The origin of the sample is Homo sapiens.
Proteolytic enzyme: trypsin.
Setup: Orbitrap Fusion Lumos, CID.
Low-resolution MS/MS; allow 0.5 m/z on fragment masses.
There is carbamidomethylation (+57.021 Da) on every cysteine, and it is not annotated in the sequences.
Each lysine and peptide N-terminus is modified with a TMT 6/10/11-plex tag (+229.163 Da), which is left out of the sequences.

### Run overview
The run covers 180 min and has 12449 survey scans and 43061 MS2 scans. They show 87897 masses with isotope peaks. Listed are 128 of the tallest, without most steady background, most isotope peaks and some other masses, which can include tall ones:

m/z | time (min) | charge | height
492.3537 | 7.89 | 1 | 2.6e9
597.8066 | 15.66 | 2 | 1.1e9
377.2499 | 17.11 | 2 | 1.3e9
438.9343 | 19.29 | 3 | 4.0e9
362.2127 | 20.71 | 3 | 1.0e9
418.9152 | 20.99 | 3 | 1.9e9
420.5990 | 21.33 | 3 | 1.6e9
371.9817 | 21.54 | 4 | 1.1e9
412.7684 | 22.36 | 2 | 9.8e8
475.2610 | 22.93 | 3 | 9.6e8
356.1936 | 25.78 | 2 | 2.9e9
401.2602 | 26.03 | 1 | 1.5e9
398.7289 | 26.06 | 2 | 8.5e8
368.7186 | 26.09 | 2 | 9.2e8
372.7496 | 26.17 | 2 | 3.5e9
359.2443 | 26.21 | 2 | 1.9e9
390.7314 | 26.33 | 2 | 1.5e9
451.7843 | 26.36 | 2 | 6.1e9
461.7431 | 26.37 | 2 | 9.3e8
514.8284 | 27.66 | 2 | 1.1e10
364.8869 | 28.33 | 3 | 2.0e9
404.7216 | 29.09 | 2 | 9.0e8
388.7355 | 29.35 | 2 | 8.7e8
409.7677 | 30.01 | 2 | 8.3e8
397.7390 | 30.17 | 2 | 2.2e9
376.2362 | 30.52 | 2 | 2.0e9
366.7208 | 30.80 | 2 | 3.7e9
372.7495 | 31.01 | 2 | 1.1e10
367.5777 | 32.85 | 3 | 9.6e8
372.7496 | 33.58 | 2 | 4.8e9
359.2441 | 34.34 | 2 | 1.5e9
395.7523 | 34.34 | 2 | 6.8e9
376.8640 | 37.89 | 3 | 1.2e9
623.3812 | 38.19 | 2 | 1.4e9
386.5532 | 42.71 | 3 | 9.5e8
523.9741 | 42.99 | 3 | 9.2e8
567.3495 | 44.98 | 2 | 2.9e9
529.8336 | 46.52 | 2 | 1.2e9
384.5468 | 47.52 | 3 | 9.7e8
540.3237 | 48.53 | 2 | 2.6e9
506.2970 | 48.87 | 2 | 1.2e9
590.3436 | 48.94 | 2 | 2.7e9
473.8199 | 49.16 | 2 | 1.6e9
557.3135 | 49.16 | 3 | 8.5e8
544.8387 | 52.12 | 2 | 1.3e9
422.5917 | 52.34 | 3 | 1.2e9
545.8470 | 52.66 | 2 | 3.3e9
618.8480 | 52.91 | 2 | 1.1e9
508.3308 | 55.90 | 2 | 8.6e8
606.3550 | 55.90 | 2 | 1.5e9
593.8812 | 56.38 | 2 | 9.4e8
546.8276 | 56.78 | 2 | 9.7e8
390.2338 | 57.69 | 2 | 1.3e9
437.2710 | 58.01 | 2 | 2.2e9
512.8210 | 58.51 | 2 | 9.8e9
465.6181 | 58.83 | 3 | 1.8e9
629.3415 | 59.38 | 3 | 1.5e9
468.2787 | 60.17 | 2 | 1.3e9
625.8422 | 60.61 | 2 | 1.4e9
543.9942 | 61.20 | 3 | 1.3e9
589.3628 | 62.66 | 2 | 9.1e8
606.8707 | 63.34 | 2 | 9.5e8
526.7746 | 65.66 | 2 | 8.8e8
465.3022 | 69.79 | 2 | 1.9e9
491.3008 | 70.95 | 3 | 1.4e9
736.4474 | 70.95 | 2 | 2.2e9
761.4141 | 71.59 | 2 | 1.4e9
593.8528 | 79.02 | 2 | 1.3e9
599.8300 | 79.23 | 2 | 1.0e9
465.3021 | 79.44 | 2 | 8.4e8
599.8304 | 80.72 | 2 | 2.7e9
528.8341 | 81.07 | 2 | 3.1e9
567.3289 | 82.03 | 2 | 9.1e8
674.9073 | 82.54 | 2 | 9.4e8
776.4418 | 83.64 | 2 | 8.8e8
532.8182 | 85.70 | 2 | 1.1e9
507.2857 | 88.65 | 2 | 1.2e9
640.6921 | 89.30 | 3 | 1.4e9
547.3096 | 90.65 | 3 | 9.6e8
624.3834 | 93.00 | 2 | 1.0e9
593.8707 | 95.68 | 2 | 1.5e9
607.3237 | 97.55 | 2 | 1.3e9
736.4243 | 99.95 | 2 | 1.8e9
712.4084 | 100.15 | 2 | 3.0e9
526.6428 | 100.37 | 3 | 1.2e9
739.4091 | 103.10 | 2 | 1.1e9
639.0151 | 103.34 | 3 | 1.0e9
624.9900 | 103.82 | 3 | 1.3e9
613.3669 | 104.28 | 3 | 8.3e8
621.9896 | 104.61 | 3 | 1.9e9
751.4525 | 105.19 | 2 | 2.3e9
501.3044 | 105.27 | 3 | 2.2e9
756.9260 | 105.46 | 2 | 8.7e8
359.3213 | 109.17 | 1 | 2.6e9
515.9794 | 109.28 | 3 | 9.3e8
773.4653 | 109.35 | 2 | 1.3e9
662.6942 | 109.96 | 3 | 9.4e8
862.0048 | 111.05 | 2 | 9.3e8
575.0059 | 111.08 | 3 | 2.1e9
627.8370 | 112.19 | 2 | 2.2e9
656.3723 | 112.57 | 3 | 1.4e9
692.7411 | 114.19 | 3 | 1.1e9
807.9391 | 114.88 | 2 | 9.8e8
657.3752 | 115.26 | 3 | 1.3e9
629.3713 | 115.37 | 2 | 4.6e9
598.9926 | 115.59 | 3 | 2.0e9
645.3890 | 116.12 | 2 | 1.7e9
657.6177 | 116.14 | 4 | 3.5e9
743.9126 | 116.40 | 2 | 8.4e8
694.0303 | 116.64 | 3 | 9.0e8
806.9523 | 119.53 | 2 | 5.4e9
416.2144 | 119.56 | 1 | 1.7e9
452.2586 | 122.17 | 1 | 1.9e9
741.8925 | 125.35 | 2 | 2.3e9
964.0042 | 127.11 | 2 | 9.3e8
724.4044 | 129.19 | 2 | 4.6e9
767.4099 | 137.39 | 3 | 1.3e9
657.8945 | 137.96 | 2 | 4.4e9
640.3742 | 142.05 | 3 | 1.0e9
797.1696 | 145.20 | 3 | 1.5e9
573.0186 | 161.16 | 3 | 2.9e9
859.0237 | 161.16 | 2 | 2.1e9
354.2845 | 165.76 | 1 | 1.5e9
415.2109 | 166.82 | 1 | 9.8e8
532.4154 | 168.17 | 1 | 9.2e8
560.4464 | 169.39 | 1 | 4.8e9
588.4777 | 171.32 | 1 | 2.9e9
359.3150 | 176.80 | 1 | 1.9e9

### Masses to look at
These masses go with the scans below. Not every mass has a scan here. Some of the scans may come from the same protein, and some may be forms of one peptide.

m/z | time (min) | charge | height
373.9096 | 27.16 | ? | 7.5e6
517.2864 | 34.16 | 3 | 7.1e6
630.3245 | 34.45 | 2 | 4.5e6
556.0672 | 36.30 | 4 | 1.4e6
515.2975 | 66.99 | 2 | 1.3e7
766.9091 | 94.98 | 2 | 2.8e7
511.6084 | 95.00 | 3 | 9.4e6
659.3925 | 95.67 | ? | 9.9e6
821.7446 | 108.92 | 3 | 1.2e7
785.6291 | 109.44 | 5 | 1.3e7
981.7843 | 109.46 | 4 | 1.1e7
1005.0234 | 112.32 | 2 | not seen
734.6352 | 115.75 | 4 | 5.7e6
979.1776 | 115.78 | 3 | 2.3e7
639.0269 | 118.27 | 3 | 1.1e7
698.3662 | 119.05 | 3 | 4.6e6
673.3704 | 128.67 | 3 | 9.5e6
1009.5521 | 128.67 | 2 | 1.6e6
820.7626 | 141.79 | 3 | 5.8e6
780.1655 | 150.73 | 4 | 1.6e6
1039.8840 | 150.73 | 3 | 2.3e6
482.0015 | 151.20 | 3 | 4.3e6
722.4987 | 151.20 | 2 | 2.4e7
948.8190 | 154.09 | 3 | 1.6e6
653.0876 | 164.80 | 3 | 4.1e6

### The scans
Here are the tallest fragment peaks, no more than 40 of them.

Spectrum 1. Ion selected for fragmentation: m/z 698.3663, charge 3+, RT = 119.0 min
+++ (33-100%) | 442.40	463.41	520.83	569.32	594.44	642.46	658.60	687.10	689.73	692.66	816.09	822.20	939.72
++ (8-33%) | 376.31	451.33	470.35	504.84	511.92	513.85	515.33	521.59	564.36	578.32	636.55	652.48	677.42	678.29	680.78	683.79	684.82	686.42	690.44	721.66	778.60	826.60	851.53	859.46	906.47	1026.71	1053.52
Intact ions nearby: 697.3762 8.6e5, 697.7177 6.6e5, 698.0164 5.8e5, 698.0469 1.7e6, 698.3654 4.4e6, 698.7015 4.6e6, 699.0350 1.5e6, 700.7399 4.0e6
Call: TALHSGEDFQTLLFER 0.99
From: Complement C1q tumor necrosis factor-related protein 6 (C1QTNF6, Q9BXI9)
Ion assignments:
451.33: y3
463.41: b7^2
511.92: b8-H2O^2
515.33: b3
520.83: b8^2
564.36: y4
594.44: b9^2
652.48: b4
658.60: b10^2
677.42: y5
692.66: prec-H2O^3
721.66: y12^2
778.60: y6
822.20: b13^2
906.47: y7
1053.52: y8

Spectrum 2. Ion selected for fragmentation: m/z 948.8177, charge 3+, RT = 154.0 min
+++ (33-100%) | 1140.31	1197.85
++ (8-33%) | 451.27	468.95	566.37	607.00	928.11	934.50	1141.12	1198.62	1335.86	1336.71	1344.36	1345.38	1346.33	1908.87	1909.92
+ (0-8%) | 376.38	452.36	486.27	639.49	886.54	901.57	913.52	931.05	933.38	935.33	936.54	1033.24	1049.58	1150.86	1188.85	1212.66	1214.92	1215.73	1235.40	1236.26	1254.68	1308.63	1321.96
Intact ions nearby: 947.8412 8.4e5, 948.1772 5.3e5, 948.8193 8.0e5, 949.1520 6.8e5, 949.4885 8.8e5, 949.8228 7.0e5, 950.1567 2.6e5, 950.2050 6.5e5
Call: GEESTTTNYLIELIDRVDDIYR 0.99
From: Disintegrin and metalloproteinase domain-containing protein 17 (ADAM17, P78536)
Ion assignments:
451.27: y3
452.36: y3 isotope
468.95: y7^2
566.37: y4
607.00: b9^2
639.49: y10^2
936.54: y7
1033.24: b16^2
1049.58: b8
1140.31: b18^2
1150.86: y19^2
1188.85: b19-H2O^2
1197.85: b19^2
1212.66: b9
1308.63: b10-NH3
1335.86: b21^2
1908.87: b15

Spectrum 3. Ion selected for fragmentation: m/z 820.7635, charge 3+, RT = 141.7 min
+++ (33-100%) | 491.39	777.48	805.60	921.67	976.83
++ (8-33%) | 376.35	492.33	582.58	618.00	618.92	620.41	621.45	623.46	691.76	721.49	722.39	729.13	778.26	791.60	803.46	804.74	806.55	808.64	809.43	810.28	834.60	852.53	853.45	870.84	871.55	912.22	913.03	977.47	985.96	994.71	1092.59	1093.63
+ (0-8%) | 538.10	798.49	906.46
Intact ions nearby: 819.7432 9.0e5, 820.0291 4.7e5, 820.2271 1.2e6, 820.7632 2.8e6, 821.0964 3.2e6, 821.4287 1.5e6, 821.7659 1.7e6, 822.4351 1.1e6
Call: VAEDYVSVAAFQVMTEDK 0.90
From: Ras-related protein Rab-24 (RAB24, Q969Q5)
Ion assignments:
376.35: y1
491.39: y2
492.33: y2 isotope
582.58: b9^2
618.00: b10^2
620.41: y3
691.76: b11^2
721.49: y4
804.74: b13^2
834.60: y5-H2O
852.53: y5
853.45: y5 isotope
870.84: b14^2
906.46: b6
912.22: b15-H2O^2
976.83: b16-H2O^2
985.96: b16^2
1092.59: b8

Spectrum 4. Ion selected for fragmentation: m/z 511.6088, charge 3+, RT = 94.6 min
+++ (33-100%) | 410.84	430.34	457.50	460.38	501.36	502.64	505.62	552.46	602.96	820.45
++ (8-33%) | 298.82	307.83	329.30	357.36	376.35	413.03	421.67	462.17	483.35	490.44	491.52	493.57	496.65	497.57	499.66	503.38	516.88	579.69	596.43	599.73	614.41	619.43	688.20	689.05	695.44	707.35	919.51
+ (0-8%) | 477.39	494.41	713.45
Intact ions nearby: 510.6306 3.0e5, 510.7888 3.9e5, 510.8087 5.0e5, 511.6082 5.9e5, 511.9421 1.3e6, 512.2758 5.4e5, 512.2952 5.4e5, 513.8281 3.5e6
Call: MGCEIVIATPGR 0.99
From: Probable ATP-dependent RNA helicase DDX23 (DDX23, Q9BUQ8)
Ion assignments:
298.82: y6-H2O^2
307.83: y6^2
329.30: y3
357.36: y7^2
430.34: y4
460.38: b6^2
483.35: y5-H2O
501.36: y5
505.62: prec-H2O^3
516.88: b7^2
552.46: b8^2
596.43: y6-H2O
602.96: b9^2
614.41: y6
695.44: y7-H2O
707.35: b4
713.45: y7
820.45: b5
919.51: b6

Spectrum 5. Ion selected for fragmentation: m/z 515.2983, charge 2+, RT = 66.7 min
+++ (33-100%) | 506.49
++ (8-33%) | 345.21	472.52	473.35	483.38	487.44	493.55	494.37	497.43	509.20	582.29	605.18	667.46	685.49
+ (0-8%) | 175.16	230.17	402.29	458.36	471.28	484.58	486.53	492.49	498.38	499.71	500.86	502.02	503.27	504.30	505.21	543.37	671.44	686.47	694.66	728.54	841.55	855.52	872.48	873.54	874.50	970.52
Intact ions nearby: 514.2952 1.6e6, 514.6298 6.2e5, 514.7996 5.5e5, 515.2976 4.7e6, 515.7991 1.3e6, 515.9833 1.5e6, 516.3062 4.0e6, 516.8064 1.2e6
Call: EQALSPR 0.40; alternatively none of these 0.60
From: Dystonin (DST, Q03001), if the peptide is right
Ion assignments:
175.16: y1
472.52: y4
487.44: b2
506.49: prec-H2O^2
543.37: y5
855.52: b6

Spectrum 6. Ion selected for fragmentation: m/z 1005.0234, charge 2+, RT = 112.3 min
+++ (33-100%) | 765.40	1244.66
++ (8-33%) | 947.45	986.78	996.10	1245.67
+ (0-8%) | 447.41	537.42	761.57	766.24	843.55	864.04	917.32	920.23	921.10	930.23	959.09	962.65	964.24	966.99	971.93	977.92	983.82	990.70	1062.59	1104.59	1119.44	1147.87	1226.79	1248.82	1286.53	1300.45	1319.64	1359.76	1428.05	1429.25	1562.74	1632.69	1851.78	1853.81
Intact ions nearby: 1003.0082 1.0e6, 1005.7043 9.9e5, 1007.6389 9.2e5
Call: FCLDPAEGENSIAK 0.99
From: Dystonin (DST, Q03001)
Ion assignments:
447.41: y2
537.42: b2
761.57: y5
765.40: b4
766.24: b4 isotope
947.45: y7
996.10: prec-H2O^2
1062.59: b7
1119.44: b8
1226.79: y10-H2O
1244.66: y10
1245.67: y10 isotope
1248.82: b9
1359.76: y11
1562.74: b12
1632.69: y13

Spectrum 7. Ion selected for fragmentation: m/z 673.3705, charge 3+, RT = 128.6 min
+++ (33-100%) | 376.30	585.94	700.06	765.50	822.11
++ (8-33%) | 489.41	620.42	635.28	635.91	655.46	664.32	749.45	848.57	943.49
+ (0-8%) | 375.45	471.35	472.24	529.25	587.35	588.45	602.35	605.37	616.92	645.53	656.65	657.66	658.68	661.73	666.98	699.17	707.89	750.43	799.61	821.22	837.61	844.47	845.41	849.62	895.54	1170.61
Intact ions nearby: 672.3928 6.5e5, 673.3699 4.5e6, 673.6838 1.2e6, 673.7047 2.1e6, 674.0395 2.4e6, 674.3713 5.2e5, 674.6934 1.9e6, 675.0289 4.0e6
Call: QGDGEAGVNIVEMLK 0.99
From: Protein AF-17 (MLLT6, P55198)
Ion assignments:
376.30: y1
471.35: y2-H2O
489.41: y2
585.94: b10^2
587.35: b4
602.35: y3-H2O
620.42: y3
635.28: b11^2
700.06: b12^2
749.45: y4
750.43: y4 isotope
765.50: b13^2
822.11: b14^2
844.47: b7
848.57: y5
849.62: y5 isotope
943.49: b8
1170.61: b10

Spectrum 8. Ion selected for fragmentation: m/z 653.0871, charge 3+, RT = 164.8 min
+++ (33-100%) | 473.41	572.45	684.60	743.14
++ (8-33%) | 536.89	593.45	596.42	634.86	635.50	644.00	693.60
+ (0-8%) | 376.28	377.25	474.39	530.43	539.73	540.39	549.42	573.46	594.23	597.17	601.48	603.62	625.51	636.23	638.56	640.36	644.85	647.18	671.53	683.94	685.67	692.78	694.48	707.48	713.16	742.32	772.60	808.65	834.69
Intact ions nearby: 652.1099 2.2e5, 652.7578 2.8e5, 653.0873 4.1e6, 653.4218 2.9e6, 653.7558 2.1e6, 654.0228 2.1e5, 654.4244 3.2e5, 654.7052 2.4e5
Call: FALDVLAILTVVPK 0.90
From: DDB1- and CUL4-associated factor 1 (DCAF1, Q9Y4B6)
Ion assignments:
376.28: y1
473.41: y2
474.39: y2 isotope
536.89: b8^2
572.45: y3
573.46: y3 isotope
593.45: b9^2
634.86: b10-H2O^2
644.00: b10^2
671.53: y4
684.60: b11-H2O^2
693.60: b11^2
743.14: b12^2
772.60: y5

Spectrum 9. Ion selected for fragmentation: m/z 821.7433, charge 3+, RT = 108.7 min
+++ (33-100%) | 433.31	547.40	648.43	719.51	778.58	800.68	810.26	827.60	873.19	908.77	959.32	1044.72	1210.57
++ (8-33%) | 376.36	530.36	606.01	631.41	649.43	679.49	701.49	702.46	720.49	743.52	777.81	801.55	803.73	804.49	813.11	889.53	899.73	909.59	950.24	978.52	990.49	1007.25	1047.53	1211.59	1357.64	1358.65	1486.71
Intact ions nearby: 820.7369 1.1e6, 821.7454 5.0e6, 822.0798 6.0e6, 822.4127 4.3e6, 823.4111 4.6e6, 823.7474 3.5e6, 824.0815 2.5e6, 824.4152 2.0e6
Call: NLDTTDTGYFQCVATNGK 0.99
From: Inactive tyrosine-protein kinase transmembrane receptor ROR1 (ROR1, Q01973)
Ion assignments:
376.36: y1
433.31: y2
530.36: y3-NH3
547.40: y3
606.01: b9^2
631.41: y4-NH3
648.43: y4
649.43: y4 isotope
679.49: b10^2
701.49: y5-H2O
702.46: y5-NH3
719.51: y5
720.49: y5 isotope
743.52: b11^2
873.19: b13^2
889.53: b6
899.73: b14-H2O^2
908.77: b14^2
950.24: b15-H2O^2
959.32: b15^2
978.52: y7
990.49: b7
1007.25: b16-H2O^2
1044.72: b17^2
1047.53: b8
1210.57: b9
1211.59: b9 isotope
1357.64: b10
1358.65: b10 isotope

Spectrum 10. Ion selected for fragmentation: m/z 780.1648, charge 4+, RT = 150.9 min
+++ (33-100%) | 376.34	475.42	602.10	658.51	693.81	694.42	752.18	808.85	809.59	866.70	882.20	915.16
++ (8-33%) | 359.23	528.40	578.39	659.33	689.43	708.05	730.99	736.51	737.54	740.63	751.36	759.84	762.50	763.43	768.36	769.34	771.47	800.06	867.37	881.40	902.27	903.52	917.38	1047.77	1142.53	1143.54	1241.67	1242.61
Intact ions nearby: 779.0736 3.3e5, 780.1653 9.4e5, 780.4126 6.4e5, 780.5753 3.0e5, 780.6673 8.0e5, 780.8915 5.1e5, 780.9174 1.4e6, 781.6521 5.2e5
Call: EPPPEFEFIADPPSISAFDLDVVK 0.90
From: Splicing factor 3A subunit 1 (SF3A1, Q15459)
Ion assignments:
359.23: b1
376.34: y1
475.42: y2
528.40: b7^2
658.51: b9^2
689.43: y4
800.06: b12^2 or y13-H2O^2
808.85: y13^2
866.70: y14^2
902.27: y15^2
917.38: y6

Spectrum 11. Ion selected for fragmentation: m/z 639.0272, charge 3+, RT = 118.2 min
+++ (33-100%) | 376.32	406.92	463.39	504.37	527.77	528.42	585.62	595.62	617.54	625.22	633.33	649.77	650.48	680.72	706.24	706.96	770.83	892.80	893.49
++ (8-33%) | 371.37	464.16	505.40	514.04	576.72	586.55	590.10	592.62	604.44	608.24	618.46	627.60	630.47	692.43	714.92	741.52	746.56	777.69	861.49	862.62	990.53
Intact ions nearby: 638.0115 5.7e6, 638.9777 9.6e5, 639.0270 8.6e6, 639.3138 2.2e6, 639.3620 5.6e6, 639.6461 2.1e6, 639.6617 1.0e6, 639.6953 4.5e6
Call: QVFHALEDELQK 0.99
From: Dystonin (DST, Q03001)
Ion assignments:
371.37: b4^2
376.32: y1
406.92: b5^2
463.39: b6^2
504.37: y2
505.40: y2 isotope
527.77: b7^2
585.62: b8^2
604.44: b3
617.54: y3
633.33: prec-H2O^3
649.77: b9^2
706.24: b10^2
741.52: b4
746.56: y4
770.83: b11^2
861.49: y5
862.62: y5 isotope
990.53: y6

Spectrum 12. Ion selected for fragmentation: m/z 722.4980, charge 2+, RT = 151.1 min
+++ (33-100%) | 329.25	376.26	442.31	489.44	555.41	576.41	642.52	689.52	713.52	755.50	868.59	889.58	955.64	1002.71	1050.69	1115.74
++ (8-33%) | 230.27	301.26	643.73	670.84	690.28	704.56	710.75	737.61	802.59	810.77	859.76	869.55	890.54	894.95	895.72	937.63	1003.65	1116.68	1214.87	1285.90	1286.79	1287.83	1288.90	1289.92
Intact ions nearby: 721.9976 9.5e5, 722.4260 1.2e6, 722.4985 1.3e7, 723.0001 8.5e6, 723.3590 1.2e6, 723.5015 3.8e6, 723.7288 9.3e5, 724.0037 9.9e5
Call: VLLSLLSIK 0.99
From: DDB1- and CUL4-associated factor 1 (DCAF1, Q9Y4B6)
Ion assignments:
301.26: a1
329.25: b1
376.26: y1
442.31: b2
489.44: y2
555.41: b3
576.41: y3
642.52: b4
689.52: y4
713.52: prec-H2O^2
737.61: b5-H2O
755.50: b5
802.59: y5
868.59: b6
869.55: b6 isotope
889.58: y6
890.54: y6 isotope
937.63: b7-H2O
955.64: b7
1002.71: y7
1003.65: y7 isotope
1050.69: b8-H2O
1115.74: y8
1116.68: y8 isotope

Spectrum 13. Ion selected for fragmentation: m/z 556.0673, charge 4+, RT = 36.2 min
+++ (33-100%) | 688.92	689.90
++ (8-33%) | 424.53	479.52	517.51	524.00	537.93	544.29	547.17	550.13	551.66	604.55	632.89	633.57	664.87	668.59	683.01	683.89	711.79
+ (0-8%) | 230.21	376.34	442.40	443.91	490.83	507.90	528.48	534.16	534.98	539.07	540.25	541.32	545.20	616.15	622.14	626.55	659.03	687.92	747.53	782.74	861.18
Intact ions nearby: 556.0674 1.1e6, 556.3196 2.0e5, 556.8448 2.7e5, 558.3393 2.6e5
Call: DRGVAASAGSSGENKK 0.99
From: Replication factor C subunit 4 (RFC4, P35249)
Ion assignments:
376.34: y1
424.53: y3^2
443.91: b7^2
479.52: b8^2
507.90: b9^2
517.51: y5^2
604.55: y7^2
632.89: y8^2
668.59: y9^2
687.92: b13^2
711.79: y10^2
747.53: y11^2
861.18: y14^2

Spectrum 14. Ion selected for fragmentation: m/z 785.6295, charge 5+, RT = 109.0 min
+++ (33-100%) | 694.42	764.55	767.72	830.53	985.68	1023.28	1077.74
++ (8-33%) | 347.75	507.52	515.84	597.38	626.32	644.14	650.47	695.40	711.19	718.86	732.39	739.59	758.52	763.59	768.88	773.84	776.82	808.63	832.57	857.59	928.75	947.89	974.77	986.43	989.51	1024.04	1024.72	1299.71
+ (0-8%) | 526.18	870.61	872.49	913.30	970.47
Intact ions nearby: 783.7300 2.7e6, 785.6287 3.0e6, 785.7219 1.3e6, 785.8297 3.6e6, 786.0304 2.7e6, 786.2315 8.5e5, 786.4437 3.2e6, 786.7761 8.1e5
Call: QPTEEEASSKEDSAPSKPVVGIIYPPPEVR 0.90
From: Splicing factor 3A subunit 1 (SF3A1, Q15459)
Ion assignments:
347.75: y6^2
597.38: y5
694.42: y6
695.40: y6 isotope
773.84: b10^2
830.53: b17^3
857.59: y7
913.30: y21^3
947.89: b21^3
970.47: y8
974.77: b14^2
985.68: b22^3
989.51: y16^2
1023.28: b15^2
1024.72: y17^2
1077.74: b24^3

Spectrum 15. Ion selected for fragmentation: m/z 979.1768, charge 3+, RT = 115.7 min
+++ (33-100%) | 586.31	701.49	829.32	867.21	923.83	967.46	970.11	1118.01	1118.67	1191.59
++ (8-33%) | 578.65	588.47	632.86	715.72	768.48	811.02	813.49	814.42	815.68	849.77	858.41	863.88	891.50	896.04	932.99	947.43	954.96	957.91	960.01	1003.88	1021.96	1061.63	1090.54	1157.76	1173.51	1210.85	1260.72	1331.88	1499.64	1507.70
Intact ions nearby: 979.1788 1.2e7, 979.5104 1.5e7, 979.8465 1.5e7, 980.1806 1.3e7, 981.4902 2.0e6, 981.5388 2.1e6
Call: AASTAPSSTSTPAASSAGLIYIDPSNLR 0.90
From: E3 ubiquitin-protein ligase UBR5 (UBR5, O95071)
Ion assignments:
586.31: y5
701.49: y6
715.72: b14^2
815.68: b7 or y16-H2O^2
829.32: b17-H2O^2
867.21: b18^2
923.83: y18^2 or b19^2
967.46: y19^2
1090.54: b10 or y9
1118.01: b22^2
1173.51: b11-H2O
1191.59: b11
1260.72: y11
1331.88: y12

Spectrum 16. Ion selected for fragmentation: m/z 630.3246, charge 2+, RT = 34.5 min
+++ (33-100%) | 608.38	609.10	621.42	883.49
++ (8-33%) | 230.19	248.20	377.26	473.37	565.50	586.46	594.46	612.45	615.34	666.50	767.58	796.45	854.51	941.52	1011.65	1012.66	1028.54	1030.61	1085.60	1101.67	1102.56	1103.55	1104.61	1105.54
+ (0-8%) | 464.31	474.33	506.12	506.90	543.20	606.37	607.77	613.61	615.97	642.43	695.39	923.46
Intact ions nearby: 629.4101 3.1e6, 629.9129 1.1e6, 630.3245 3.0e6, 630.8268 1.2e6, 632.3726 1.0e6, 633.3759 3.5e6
Call: FSTTTSSSGR 0.99
From: Protein AF-17 (MLLT6, P55198)
Ion assignments:
377.26: b1
464.31: b2
565.50: b3
594.46: y6
621.42: prec-H2O^2
666.50: b4
695.39: y7
767.58: b5
796.45: y8
854.51: b6
883.49: y9
923.46: b7-H2O
941.52: b7
1028.54: b8
1085.60: b9

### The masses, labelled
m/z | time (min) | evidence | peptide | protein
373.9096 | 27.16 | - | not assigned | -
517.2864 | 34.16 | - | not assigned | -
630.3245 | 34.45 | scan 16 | FSTTTSSSGR | MLLT6
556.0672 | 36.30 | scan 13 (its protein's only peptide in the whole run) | DRGVAASAGSSGENKK | RFC4 (rests on one peptide)
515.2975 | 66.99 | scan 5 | EQALSPR (only a guess) | DST, if the peptide is right
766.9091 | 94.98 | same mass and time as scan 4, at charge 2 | MGCEIVIATPGR | DDX23
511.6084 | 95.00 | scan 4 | MGCEIVIATPGR | DDX23
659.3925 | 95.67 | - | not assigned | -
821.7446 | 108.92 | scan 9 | NLDTTDTGYFQCVATNGK | ROR1
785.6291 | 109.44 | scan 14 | QPTEEEASSKEDSAPSKPVVGIIYPPPEVR | SF3A1
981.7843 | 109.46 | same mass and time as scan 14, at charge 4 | QPTEEEASSKEDSAPSKPVVGIIYPPPEVR | SF3A1
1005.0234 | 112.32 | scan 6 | FCLDPAEGENSIAK | DST
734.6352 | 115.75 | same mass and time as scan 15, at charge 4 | AASTAPSSTSTPAASSAGLIYIDPSNLR | UBR5
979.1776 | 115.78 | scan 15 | AASTAPSSTSTPAASSAGLIYIDPSNLR | UBR5
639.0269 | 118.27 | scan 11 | QVFHALEDELQK | DST
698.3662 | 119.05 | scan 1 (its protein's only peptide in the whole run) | TALHSGEDFQTLLFER | C1QTNF6 (rests on one peptide)
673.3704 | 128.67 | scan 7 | QGDGEAGVNIVEMLK | MLLT6
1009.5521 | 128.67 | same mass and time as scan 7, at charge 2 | QGDGEAGVNIVEMLK | MLLT6
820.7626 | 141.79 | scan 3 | VAEDYVSVAAFQVMTEDK | RAB24
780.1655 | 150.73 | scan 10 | EPPPEFEFIADPPSISAFDLDVVK | SF3A1
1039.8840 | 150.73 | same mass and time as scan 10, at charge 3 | EPPPEFEFIADPPSISAFDLDVVK | SF3A1
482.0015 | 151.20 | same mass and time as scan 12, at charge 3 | VLLSLLSIK | DCAF1
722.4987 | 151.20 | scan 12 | VLLSLLSIK | DCAF1
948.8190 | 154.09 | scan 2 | GEESTTTNYLIELIDRVDDIYR | ADAM17
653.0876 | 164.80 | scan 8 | FALDVLAILTVVPK | DCAF1

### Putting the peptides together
- Scans 6 and 11: 2 peptides of Dystonin (DST, Q03001). These scans cover residues 1227-1238 and 4983-4996 of its 7570 residues. Scan 5 may belong here too.
- Scans 7 and 16: 2 peptides of Protein AF-17 (MLLT6, P55198). These scans cover residues 409-418 and 710-724 of its 1093 residues.
- Scans 8 and 12: 2 peptides of DDB1- and CUL4-associated factor 1 (DCAF1, Q9Y4B6). These scans cover residues 622-635 and 737-745 of its 1507 residues.
- Scans 10 and 14: 2 peptides of Splicing factor 3A subunit 1 (SF3A1, Q15459). These scans cover residues 21-50 and 145-168 of its 793 residues.